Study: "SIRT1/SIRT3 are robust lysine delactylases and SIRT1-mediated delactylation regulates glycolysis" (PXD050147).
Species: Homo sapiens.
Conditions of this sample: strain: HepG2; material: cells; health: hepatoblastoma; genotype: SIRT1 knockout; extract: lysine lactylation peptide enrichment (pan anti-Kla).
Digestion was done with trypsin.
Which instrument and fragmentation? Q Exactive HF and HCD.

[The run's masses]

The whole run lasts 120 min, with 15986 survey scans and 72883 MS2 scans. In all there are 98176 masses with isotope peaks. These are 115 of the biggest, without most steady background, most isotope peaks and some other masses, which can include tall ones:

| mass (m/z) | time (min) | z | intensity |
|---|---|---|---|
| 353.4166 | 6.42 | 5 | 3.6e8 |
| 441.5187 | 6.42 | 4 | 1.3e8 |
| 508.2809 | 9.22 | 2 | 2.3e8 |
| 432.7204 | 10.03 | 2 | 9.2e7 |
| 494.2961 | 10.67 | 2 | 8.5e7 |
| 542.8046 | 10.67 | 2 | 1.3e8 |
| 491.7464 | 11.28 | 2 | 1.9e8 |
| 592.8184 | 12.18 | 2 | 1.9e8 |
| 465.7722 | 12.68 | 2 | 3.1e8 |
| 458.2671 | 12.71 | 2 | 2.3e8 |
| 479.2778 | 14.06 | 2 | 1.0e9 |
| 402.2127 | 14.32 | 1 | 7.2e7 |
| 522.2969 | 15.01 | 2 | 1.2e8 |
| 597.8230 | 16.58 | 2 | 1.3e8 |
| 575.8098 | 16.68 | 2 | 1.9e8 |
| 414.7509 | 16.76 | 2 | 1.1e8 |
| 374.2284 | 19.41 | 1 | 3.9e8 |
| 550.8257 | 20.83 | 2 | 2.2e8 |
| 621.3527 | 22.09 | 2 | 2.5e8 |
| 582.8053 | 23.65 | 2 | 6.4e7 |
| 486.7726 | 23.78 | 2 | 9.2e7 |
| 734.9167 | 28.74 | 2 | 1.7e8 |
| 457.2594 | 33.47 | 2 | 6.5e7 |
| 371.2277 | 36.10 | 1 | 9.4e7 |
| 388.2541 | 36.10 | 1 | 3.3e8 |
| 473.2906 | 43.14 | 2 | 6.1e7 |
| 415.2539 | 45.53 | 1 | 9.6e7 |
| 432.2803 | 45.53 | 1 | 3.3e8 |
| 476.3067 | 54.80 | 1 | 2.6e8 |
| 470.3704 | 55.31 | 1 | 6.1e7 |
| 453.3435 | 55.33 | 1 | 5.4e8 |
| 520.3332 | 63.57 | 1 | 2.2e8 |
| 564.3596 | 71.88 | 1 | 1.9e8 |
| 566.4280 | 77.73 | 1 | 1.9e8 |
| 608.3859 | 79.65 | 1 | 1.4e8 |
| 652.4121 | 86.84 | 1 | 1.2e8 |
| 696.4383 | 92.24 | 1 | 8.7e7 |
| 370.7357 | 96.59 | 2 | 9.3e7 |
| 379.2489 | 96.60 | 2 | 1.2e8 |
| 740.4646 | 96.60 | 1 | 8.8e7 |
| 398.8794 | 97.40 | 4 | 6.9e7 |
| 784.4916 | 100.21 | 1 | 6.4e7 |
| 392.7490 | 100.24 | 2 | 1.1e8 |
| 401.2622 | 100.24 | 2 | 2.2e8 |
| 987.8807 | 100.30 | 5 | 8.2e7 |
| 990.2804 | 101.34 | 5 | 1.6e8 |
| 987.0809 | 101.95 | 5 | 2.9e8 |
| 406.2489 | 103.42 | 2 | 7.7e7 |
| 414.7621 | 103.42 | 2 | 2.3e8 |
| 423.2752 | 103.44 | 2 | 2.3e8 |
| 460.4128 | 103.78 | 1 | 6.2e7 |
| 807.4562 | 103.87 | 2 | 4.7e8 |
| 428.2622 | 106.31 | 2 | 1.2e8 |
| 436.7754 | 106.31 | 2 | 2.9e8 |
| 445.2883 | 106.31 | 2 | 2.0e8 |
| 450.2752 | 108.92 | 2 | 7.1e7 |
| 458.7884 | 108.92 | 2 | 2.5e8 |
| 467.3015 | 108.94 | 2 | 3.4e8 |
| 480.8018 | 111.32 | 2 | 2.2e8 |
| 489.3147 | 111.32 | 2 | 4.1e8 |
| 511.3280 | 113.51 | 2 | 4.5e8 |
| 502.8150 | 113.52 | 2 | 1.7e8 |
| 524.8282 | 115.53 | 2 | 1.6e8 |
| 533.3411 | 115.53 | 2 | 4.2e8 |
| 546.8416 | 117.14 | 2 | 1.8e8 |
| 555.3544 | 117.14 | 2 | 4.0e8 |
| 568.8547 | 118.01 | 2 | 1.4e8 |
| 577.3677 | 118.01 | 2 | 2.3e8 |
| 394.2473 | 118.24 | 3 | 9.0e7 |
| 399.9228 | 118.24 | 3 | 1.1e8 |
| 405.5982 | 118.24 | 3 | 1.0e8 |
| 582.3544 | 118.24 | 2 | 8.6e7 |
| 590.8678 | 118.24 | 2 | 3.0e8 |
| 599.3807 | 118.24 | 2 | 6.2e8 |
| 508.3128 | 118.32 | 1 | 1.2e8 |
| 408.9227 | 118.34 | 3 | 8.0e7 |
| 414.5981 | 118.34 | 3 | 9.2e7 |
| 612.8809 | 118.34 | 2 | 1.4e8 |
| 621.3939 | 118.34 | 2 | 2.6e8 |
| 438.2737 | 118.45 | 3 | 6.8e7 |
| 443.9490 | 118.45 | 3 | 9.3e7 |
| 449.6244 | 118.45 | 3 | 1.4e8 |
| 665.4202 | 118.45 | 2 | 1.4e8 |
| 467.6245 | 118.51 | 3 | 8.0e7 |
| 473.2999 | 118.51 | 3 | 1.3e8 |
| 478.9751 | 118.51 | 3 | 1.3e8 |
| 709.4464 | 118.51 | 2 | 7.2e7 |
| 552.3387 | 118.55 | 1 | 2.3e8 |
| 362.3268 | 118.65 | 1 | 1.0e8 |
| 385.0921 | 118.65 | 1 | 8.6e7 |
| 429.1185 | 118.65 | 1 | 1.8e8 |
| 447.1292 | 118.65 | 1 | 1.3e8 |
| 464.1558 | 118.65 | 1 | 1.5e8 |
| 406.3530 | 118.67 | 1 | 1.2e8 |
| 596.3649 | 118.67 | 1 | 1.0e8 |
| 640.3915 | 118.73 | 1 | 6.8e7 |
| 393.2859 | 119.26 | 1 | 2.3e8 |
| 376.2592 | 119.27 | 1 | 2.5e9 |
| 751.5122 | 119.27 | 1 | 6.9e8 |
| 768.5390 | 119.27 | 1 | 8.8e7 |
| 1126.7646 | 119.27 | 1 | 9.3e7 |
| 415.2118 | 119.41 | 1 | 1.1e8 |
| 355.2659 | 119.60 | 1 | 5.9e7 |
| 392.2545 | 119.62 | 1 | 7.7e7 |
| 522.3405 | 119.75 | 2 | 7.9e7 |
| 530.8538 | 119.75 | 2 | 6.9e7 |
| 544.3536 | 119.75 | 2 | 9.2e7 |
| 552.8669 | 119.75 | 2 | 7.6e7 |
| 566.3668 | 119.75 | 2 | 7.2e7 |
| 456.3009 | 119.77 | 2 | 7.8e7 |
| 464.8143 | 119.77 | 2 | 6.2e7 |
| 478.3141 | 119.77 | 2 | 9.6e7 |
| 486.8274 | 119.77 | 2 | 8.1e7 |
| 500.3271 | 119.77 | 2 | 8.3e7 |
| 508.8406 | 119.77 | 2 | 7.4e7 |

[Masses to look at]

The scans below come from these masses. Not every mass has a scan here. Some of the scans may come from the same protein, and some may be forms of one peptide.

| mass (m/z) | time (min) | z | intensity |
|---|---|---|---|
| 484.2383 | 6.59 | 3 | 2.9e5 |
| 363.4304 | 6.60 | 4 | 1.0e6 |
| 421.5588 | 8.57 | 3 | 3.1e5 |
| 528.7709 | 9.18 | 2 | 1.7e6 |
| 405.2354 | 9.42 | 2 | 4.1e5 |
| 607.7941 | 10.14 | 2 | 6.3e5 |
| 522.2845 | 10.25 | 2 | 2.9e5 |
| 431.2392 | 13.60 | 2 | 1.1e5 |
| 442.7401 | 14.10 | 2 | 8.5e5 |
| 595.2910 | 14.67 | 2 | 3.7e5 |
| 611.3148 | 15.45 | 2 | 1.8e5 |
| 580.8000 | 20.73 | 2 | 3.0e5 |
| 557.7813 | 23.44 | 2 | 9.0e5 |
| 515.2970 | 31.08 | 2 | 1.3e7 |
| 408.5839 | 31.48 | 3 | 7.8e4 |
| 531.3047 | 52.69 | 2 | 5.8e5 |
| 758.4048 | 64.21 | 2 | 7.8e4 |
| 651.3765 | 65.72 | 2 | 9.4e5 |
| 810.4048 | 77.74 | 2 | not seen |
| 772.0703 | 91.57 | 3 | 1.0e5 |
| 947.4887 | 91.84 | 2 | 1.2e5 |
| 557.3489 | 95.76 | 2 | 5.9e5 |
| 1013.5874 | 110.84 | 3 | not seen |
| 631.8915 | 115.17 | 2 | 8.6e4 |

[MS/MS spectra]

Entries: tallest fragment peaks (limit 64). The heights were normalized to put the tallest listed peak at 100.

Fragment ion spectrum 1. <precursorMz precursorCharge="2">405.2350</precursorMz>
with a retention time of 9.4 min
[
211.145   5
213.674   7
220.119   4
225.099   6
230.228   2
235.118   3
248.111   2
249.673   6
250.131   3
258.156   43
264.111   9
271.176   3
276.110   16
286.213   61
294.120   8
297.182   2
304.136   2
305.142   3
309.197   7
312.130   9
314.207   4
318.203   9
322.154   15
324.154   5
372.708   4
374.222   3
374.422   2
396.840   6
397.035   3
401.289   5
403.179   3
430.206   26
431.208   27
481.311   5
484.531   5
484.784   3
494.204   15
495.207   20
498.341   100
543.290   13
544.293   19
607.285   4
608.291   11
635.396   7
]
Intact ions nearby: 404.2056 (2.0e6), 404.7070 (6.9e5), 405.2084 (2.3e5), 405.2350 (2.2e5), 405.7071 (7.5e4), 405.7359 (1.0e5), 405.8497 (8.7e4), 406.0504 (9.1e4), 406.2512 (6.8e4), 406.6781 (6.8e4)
Proposed sequence: SSHPLIR
ID confidence: 40%
Alternatives: SSHPIIR (40%)
The I/L forms fit the peaks equally well.
Identified fragments, taking the likeliest candidate:
249.673 y4^2
271.176 y2-17
294.120 b3-18
312.130 b3
318.203 y5^2
401.289 y3
481.311 y4-17
498.341 y4
635.396 y5

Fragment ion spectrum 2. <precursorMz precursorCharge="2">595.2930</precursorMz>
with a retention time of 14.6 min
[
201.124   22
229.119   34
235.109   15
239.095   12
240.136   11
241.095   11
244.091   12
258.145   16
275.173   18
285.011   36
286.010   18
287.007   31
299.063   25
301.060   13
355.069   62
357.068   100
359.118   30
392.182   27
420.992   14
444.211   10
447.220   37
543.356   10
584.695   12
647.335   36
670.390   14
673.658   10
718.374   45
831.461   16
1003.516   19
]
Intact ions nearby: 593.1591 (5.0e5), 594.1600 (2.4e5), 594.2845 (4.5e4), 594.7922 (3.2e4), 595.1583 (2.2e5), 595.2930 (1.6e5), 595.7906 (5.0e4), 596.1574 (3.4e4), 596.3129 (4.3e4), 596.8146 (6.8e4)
Proposed sequence: DAGDLAK(+72.02)GDQK
ID confidence: 90%
Identified fragments:
244.091 b3
258.145 y2-17
275.173 y2
359.118 b4
392.182 b8-17^2
444.211 internal AK(+72.02)GD
447.220 y4
647.335 y5
718.374 y6
831.461 y7
1003.516 y9

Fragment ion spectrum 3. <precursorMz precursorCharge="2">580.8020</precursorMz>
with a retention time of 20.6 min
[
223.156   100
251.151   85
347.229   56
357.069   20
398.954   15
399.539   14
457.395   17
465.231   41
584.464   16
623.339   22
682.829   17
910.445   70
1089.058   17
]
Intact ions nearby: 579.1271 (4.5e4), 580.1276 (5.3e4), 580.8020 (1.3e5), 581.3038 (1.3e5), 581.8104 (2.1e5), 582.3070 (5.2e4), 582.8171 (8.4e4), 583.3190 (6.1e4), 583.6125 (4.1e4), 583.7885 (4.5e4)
Proposed sequence: HLTGEFEK(+72.02)K
ID confidence: 35%
Identified fragments:
223.156 a2
251.151 b2
347.229 y2
623.339 y4
910.445 y7

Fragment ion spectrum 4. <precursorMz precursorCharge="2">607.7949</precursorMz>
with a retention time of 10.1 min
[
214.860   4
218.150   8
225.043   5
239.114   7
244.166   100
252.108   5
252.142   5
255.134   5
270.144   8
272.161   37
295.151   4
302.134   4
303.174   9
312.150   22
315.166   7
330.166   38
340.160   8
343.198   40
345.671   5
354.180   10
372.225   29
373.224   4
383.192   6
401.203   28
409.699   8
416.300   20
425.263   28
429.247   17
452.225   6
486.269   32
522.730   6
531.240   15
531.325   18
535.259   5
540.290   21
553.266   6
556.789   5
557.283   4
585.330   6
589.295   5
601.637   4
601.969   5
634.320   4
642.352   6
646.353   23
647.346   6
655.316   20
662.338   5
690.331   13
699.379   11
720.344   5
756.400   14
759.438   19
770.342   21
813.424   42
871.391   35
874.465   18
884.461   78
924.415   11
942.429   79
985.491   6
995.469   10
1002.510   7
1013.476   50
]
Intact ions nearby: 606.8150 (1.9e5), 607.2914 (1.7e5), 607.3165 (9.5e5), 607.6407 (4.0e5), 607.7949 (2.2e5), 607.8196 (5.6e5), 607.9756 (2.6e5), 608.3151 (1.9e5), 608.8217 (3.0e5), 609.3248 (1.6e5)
Proposed sequence: K(+72.02)AATDDDLHR isolated at M+1
ID confidence: 90%
Identified fragments:
244.166 a2
255.134 b2-17
272.161 b2
295.151 y2-17
343.198 b3
425.263 y3
540.290 y4
655.316 y5
770.342 y6
871.391 y7
924.415 y8-18
942.429 y8

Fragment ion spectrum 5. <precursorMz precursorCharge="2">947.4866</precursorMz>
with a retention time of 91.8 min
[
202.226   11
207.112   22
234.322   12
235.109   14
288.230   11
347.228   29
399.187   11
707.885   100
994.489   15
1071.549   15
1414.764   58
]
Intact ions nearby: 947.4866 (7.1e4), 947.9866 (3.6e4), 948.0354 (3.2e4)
Proposed sequence: SFSSAPPLILTC(+57.02)SADK(+72.02)K
ID confidence: 35%
Identified fragments:
207.112 a2
235.109 b2
347.228 y2
707.885 y12^2
994.489 y8
1414.764 y12

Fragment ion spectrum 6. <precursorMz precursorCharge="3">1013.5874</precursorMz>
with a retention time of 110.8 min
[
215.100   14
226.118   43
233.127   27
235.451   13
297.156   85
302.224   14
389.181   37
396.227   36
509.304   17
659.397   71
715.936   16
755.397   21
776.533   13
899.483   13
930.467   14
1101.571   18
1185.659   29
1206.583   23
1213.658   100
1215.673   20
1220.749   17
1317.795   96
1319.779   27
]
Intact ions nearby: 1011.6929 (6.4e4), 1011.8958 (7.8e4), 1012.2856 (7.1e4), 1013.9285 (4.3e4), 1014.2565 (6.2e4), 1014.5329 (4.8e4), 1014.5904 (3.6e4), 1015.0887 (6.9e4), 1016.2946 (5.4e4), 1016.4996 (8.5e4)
Proposed sequence: RPLEATFDLGIPQAVLPPLPK(+72.02)RPALEK
ID confidence: 30%
Identified fragments:
226.118 internal PQ
297.156 internal PQA
396.227 internal GIPQ
509.304 internal PQAVL
659.397 y11^2
715.936 y12^2
755.397 b14^2
930.467 b8
1185.659 a11
1213.658 b11
1220.749 y10
1317.795 y11

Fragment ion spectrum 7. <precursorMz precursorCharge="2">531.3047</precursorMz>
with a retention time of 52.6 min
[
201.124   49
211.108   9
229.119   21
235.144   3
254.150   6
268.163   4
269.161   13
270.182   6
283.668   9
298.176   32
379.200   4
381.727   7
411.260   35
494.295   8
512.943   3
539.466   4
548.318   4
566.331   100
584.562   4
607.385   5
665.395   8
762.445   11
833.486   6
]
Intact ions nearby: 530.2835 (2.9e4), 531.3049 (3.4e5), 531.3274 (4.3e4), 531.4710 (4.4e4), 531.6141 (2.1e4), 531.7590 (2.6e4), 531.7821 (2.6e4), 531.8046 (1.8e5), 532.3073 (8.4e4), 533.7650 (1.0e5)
Proposed sequence: EVAPVPK(+72.02)IH
ID confidence: 90%
Identified fragments:
201.124 a2
211.108 b2-18
229.119 b2
268.163 internal VAP
269.161 y2
270.182 internal PK(+72.02)-28
283.668 y4^2
298.176 internal PK(+72.02)
379.200 b4-18
381.727 y6^2
411.260 internal PK(+72.02)I
494.295 internal PVPK(+72.02)
548.318 y4-18
566.331 y4
607.385 internal PVPK(+72.02)I
665.395 y5
762.445 y6
833.486 y7

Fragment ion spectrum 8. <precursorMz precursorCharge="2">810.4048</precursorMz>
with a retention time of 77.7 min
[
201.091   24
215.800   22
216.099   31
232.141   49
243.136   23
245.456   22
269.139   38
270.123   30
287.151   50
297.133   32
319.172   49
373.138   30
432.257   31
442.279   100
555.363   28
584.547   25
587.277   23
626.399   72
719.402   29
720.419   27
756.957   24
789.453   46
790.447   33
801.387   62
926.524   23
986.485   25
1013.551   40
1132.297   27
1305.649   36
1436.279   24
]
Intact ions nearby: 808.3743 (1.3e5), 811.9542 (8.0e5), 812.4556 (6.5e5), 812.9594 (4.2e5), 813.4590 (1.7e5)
Proposed sequence: QWYESHYALPLGR
ID confidence: 99%
Identified fragments:
232.141 y2
287.151 a2
297.133 b2-18
442.279 y4
555.363 y5
626.399 y6
789.453 y7
801.387 precursor-18^2
926.524 y8
1013.551 y9
1305.649 y11

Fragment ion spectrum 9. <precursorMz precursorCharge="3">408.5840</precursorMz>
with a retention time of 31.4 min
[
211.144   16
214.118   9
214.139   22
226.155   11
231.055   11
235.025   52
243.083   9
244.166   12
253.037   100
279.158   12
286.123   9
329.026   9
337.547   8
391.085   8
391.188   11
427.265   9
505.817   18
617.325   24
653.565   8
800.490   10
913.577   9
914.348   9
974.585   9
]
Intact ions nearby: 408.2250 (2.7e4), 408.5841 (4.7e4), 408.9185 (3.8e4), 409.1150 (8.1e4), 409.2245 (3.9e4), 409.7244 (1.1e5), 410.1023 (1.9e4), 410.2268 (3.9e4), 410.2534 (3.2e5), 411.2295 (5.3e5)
Proposed sequence: GGVPLVKEK(+72.02)PK
ID confidence: 20%
Alternatives: GGVPLVK(+72.02)EKPK (20%)
These differ only in where the modification sits.
Identified fragments, taking the likeliest candidate:
214.118 b3
226.155 y2-18
244.166 y2
337.547 y8^3
505.817 y8^2
800.490 y6
913.577 y7

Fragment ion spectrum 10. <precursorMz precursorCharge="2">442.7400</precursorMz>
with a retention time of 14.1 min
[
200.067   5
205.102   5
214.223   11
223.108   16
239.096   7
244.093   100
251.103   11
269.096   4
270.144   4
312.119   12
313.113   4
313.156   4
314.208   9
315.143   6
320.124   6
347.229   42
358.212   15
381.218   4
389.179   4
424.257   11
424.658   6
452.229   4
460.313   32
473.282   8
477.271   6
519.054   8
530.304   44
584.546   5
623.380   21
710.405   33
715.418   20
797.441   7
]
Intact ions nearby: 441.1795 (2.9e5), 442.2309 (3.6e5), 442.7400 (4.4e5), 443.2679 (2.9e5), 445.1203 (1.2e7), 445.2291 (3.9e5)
Proposed sequence: SSSYLK(+72.02)K
ID confidence: 70%
Alternatives: SSSYLKK(+72.02) (20%)
These differ only in where the modification sits.
Identified fragments, taking the likeliest candidate:
223.108 internal SY-28
244.093 b3-18
251.103 internal SY
314.208 internal LK(+72.02)
347.229 y2
460.313 y3
477.271 internal YLK(+72.02)
623.380 y4
710.405 y5
797.441 y6

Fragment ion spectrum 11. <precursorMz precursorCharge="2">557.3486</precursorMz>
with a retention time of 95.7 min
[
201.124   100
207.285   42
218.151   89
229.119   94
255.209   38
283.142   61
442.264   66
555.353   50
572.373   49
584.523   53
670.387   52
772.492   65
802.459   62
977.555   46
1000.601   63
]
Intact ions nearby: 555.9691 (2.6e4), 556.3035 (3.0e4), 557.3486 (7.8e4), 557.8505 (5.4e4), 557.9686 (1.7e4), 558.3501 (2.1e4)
Proposed sequence: IDIK(+72.02)QLIAK
ID confidence: 75%
Identified fragments:
201.124 a2
218.151 y2
229.119 b2
442.264 internal IK(+72.02)Q
555.353 y5-17
572.373 y5
670.387 b5
772.492 y6
1000.601 y8

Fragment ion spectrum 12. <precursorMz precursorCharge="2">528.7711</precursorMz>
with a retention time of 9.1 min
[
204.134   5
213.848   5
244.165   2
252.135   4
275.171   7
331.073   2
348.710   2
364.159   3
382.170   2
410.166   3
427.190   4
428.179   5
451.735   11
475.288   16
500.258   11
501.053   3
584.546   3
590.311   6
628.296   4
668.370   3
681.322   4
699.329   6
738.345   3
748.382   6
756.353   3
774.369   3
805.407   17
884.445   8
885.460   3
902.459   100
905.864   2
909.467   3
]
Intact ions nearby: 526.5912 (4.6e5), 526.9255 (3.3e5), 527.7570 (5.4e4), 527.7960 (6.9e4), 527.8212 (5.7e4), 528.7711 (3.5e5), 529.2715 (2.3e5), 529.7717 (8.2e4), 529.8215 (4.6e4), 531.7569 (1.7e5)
Proposed sequence: GPPGSADK(+72.02)AGK
ID confidence: 90%
Identified fragments:
204.134 y2
252.135 b3
275.171 y3
428.179 internal PGSAD
451.735 y9^2
475.288 y4
500.258 y10^2
590.311 y5
628.296 internal PGSADK(+72.02)
748.382 y7
805.407 y8
884.445 y9-18
902.459 y9

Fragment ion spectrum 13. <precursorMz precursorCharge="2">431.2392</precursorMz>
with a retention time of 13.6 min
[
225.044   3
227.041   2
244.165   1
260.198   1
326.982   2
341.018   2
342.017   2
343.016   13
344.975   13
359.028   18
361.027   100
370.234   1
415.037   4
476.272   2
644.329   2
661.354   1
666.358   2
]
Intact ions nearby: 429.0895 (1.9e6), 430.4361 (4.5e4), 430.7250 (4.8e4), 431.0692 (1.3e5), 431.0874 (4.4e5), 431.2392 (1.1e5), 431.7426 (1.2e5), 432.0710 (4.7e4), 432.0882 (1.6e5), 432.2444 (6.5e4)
Proposed sequence: SLQEK(+72.02)GK
ID confidence: 20%
Alternatives: SLQEKGK(+72.02) (20%)
These differ only in where the modification sits.
Identified fragments, taking the likeliest candidate:
644.329 y5-17
661.354 y5

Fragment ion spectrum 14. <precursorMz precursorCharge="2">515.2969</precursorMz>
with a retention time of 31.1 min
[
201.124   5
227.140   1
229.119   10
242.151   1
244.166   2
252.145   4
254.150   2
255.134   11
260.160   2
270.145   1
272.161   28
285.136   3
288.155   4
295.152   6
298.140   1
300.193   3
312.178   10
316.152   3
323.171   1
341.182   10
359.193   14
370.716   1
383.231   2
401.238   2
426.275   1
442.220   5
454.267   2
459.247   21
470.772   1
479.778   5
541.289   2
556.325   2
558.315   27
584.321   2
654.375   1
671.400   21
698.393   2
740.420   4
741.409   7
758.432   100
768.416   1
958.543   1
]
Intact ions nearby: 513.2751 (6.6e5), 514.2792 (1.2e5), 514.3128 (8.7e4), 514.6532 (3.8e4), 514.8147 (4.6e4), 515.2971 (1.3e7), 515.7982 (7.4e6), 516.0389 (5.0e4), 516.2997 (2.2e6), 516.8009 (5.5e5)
Proposed sequence: AK(+72.02)SIVFHR
ID confidence: 75%
Identified fragments:
201.124 internal SI
244.166 a2
254.150 b2-18
255.134 b2-17
260.160 internal K(+72.02)S-28
270.145 internal K(+72.02)S-18
272.161 b2
285.136 internal FH
288.155 internal K(+72.02)S
295.152 y2-17
300.193 internal SIV
312.178 y2
341.182 b3-18
359.193 b3
370.716 y6-18^2
383.231 internal K(+72.02)SI-18
401.238 internal K(+72.02)SI
442.220 y3-17
454.267 b4-18
459.247 y3
470.772 y7-18^2
479.778 y7^2
541.289 y4-17
558.315 y4
654.375 y5-17
671.400 y5
740.420 y6-18
741.409 y6-17
758.432 y6
958.543 y7

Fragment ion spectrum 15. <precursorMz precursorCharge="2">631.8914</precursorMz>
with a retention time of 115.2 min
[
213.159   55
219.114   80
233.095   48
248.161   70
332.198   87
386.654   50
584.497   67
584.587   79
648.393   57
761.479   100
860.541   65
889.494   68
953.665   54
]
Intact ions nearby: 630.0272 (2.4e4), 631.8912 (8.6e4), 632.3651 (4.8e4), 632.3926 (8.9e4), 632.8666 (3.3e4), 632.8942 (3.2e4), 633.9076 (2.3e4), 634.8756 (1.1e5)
Proposed sequence: AIFAVLTSVLTK
ID confidence: 90%
Identified fragments:
213.159 internal VL
219.114 internal FA
248.161 y2
332.198 b3
648.393 y6
761.479 y7
860.541 y8

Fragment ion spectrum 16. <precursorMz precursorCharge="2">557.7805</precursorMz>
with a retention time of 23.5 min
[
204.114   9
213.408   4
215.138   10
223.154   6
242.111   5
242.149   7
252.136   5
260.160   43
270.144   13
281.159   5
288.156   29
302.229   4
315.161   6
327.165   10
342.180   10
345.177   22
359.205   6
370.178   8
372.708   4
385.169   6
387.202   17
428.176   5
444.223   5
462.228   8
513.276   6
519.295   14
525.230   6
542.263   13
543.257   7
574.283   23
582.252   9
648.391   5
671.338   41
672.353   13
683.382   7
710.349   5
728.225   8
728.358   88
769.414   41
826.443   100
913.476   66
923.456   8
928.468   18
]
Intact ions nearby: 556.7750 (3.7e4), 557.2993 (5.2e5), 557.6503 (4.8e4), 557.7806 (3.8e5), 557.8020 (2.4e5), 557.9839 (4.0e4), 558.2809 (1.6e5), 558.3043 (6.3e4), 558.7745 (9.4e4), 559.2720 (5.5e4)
Proposed sequence: WK(+72.02)GPPGSADK
ID confidence: 40%
Identified fragments:
242.111 internal PGS
252.136 internal GPP
327.165 y7-18^2
359.205 a2
370.178 b2-17
387.202 b2
428.176 internal PGSAD
444.223 b3
525.230 internal PPGSAD
574.283 y6
671.338 y7
710.349 y8-18
728.358 y8
928.468 y9

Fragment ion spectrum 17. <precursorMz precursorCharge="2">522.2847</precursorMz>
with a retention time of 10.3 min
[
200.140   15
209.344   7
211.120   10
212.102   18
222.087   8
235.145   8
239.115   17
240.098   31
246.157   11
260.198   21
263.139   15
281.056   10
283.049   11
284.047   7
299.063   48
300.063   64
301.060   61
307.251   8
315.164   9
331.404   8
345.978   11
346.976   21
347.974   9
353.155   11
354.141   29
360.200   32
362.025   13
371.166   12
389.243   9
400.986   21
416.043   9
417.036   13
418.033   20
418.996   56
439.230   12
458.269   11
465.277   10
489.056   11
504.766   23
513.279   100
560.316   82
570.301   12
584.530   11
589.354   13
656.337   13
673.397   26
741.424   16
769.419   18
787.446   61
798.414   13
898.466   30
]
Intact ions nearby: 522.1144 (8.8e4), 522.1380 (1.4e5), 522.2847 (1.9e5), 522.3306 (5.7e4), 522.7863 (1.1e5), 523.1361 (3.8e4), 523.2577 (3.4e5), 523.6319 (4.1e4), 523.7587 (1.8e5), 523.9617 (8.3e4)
Proposed sequence: QQNIK(+72.02)NAR
ID confidence: 90%
Identified fragments:
239.115 b2-18
240.098 b2-17
246.157 y2
353.155 b3-18
354.141 b3-17
360.200 y3
371.166 b3
513.279 precursor-18^2
560.316 y4
673.397 y5
787.446 y6
798.414 b6
898.466 y7-17

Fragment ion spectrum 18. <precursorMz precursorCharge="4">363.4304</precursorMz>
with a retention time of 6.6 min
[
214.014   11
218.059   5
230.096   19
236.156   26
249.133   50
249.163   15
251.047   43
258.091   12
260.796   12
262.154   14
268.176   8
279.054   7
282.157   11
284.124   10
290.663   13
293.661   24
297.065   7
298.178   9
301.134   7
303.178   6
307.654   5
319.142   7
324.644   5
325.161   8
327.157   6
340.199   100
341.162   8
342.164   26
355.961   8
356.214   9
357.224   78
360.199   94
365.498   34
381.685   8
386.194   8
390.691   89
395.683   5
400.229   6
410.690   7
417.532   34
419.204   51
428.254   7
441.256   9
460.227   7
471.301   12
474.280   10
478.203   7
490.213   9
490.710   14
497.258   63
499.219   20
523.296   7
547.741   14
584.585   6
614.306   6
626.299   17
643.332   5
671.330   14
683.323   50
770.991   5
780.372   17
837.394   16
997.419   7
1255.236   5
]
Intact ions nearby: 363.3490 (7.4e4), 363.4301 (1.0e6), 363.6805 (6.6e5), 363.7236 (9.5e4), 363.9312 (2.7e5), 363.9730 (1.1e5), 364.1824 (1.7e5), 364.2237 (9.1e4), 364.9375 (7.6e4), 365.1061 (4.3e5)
Proposed sequence: K(+72.02)RPC(+57.02)GPGEHGQR
ID confidence: 75%
Identified fragments:
218.059 internal C(+57.02)G
230.096 internal PC(+57.02)-28
249.133 y4^2
258.091 internal PC(+57.02)
260.796 y7^3
284.124 internal PGE
303.178 y2
307.654 b4^2
340.199 b2-17
342.164 y6^2
357.224 b2
360.199 y3
365.498 y10^3
381.685 y7-18^2
390.691 y7^2
410.690 y8-17^2
417.532 y11^3
419.204 y8^2
478.203 internal PGEHG
490.213 y9-18^2
490.710 y9-17^2
497.258 y4
499.219 y9^2
547.741 y10^2
614.306 b4
626.299 y5
643.332 a5
671.330 b5
683.323 y6
780.372 y7
837.394 y8
997.419 y9

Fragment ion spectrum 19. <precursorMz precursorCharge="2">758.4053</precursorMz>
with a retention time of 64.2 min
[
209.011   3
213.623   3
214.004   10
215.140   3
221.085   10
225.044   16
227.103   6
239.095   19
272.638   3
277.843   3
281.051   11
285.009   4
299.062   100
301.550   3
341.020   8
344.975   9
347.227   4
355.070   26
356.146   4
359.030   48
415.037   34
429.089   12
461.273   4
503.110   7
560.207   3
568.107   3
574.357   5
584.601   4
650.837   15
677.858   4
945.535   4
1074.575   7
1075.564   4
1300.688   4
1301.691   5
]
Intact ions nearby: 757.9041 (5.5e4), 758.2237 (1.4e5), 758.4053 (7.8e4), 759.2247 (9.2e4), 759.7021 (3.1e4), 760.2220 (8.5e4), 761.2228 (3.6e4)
Proposed sequence: LTPEEEEILNK(+72.02)K isolated at M+1
ID confidence: 35%
Identified fragments:
215.140 b2
347.227 y2
461.273 y3
574.357 y4
650.837 y10^2
945.535 y7
1074.575 y8

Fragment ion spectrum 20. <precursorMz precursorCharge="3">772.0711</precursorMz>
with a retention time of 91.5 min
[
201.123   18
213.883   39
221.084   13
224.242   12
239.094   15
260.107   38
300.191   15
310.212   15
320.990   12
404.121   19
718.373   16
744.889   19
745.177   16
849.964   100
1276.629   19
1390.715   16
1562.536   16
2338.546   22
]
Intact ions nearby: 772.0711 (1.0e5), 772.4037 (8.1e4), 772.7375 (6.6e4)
Proposed sequence: VC(+57.02)ENIPIVLC(+57.02)GNKVDIK(+72.02)DR
ID confidence: 35%
Identified fragments:
260.107 b2
310.212 internal PIV
404.121 internal C(+57.02)EN
718.373 y5
744.889 y12^2
849.964 y14^2
1276.629 y10

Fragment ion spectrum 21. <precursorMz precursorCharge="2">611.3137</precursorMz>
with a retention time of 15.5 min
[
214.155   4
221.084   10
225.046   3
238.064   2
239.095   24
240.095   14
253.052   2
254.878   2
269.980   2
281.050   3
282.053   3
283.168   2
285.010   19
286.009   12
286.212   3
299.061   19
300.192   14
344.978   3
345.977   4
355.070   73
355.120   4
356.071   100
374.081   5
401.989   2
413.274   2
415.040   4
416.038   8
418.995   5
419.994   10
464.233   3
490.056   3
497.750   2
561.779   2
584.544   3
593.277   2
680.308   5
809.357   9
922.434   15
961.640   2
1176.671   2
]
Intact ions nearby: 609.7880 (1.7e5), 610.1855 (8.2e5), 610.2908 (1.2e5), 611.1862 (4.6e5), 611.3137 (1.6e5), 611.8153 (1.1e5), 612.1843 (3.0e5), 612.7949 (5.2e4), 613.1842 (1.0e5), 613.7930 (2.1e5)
Proposed sequence: VK(+72.02)IESETSEK
ID confidence: 40%
Identified fragments:
283.168 b2-17
300.192 b2
413.274 b3
464.233 y4
561.779 y9^2
593.277 y5
680.308 y6
809.357 y7
922.434 y8

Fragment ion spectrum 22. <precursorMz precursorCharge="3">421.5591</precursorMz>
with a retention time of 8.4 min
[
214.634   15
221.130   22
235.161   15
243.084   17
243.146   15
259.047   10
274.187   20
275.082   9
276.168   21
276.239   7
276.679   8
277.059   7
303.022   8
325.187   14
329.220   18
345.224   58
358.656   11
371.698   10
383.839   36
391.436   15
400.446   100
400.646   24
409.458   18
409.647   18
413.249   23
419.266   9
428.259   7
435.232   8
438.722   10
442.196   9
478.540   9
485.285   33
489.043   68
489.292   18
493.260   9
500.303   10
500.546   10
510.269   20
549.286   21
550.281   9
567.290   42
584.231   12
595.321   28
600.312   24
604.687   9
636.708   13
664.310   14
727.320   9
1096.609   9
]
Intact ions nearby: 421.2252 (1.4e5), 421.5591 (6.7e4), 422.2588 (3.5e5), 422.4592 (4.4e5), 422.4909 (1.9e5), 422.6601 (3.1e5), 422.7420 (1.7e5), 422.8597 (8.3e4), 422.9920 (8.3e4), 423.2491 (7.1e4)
Proposed sequence: KK(+72.02)PATDGM(+15.99)AVR isolated at M+1
ID confidence: 50%
Alternatives: K(+72.02)KPATDGM(+15.99)AVR isolated at M+1 (20%)
These differ only in where the modification sits.
Identified fragments, taking the likeliest candidate:
274.187 y2
329.220 b2
345.224 y3
485.285 y5-64
549.286 y5
567.290 y10^2
600.312 y6-64
664.310 y6

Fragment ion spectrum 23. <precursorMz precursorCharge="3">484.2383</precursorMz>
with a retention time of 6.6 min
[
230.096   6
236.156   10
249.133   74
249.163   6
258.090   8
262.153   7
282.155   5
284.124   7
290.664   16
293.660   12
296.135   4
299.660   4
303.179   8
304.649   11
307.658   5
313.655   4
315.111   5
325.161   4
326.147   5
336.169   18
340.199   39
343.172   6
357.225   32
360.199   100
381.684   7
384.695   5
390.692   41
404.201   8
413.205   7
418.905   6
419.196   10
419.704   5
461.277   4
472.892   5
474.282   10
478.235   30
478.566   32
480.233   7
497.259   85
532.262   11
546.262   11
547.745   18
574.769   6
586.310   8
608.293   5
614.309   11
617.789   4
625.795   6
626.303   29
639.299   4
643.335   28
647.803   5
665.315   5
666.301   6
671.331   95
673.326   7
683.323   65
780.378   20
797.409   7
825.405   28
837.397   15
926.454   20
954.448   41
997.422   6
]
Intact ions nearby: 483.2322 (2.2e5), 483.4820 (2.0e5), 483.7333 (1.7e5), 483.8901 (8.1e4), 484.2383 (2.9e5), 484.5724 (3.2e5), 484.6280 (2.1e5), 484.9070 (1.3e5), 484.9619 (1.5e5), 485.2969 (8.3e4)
Proposed sequence: K(+72.02)RPC(+57.02)GPGEHGQR
ID confidence: 75%
Identified fragments:
230.096 internal PC(+57.02)-28
249.133 y4^2
258.090 internal PC(+57.02)
284.124 internal PGE
303.179 y2
304.649 y5-18^2
307.658 b4^2
313.655 y5^2
315.111 internal PC(+57.02)G
336.169 b5^2
340.199 b2-17
343.172 y3-17
357.225 b2
360.199 y3
381.684 y7-18^2
384.695 b6^2
390.692 y7^2
404.201 b7-18^2
413.205 b7^2
478.235 precursor-18^3
478.566 precursor-17^3
480.233 y4-17
497.259 y4
546.262 b9^2
547.745 y10^2
574.769 b10^2
586.310 a4
608.293 y5-18
614.309 b4
625.795 y11^2
626.303 y5
643.335 a5
665.315 y6-18
666.301 y6-17
671.331 b5
683.323 y6
780.378 y7
797.409 a7
825.405 b7
837.397 y8
926.454 a8
954.448 b8
997.422 y9

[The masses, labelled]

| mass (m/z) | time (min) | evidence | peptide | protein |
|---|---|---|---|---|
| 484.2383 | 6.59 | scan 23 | K(+72.02)RPC(+57.02)GPGEHGQR (uncertain) | SPOUT1, if the peptide is right |
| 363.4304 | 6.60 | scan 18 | K(+72.02)RPC(+57.02)GPGEHGQR (uncertain) | SPOUT1, if the peptide is right |
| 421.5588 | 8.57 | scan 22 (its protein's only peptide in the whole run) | KK(+72.02)PATDGM(+15.99)AVR isolated at M+1 (uncertain) | SAP130, if the peptide is right (rests on one peptide) |
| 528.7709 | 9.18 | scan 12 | GPPGSADK(+72.02)AGK | MTREX |
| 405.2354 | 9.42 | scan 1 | SSHPLIR (only a guess) | SOAT1 (or a close relative), if the peptide is right |
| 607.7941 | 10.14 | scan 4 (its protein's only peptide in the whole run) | K(+72.02)AATDDDLHR isolated at M+1 | SAP130 (or a close relative) (rests on one peptide) |
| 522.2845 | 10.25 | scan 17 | QQNIK(+72.02)NAR | CDCA2 |
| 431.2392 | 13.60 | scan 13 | SLQEK(+72.02)GK (only a guess) | GTF3C3, if the peptide is right |
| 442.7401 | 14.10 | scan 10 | SSSYLK(+72.02)K (site uncertain) | CDCA2 |
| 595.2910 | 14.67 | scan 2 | DAGDLAK(+72.02)GDQK | MTREX |
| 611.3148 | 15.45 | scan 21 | VK(+72.02)IESETSEK (only a guess) | MLLT3, if the peptide is right |
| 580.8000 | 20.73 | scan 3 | HLTGEFEK(+72.02)K (only a guess) | RAN, if the peptide is right |
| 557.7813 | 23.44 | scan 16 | WK(+72.02)GPPGSADK (only a guess) | MTREX, if the peptide is right |
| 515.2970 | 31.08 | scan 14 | AK(+72.02)SIVFHR (uncertain) | RAN, if the peptide is right |
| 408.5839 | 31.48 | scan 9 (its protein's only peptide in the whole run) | GGVPLVKEK(+72.02)PK (only a guess) | EIF3CL (or a close relative), if the peptide is right (rests on one peptide) |
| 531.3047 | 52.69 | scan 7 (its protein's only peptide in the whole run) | EVAPVPK(+72.02)IH | QPRT (rests on one peptide) |
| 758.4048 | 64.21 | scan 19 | LTPEEEEILNK(+72.02)K isolated at M+1 (only a guess) | RPS8, if the peptide is right |
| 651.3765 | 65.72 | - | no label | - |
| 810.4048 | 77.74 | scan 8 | QWYESHYALPLGR | RPS8 |
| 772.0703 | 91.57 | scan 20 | VC(+57.02)ENIPIVLC(+57.02)GNKVDIK(+72.02)DR (only a guess) | RAN, if the peptide is right |
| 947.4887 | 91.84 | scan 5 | SFSSAPPLILTC(+57.02)SADK(+72.02)K (only a guess) | MLLT3, if the peptide is right |
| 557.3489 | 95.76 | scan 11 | IDIK(+72.02)QLIAK (uncertain) | SOAT1, if the peptide is right |
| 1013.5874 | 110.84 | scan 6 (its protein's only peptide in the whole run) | RPLEATFDLGIPQAVLPPLPK(+72.02)RPALEK (only a guess) | MBNL1, if the peptide is right (rests on one peptide) |
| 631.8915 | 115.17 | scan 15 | AIFAVLTSVLTK | GTF3C3 |

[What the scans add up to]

- Scans 2 and 12: 2 peptides of Exosome RNA helicase MTR4 (MTREX, P42285). These scans cover residues 36-46 and 352-362 of its 1042 residues. Scan 16 may belong here too.
- Scans 10 and 17: 2 peptides of Cell division cycle-associated protein 2 (CDCA2, Q69YH5). These scans cover residues 80-86 and 111-118 of its 1023 residues.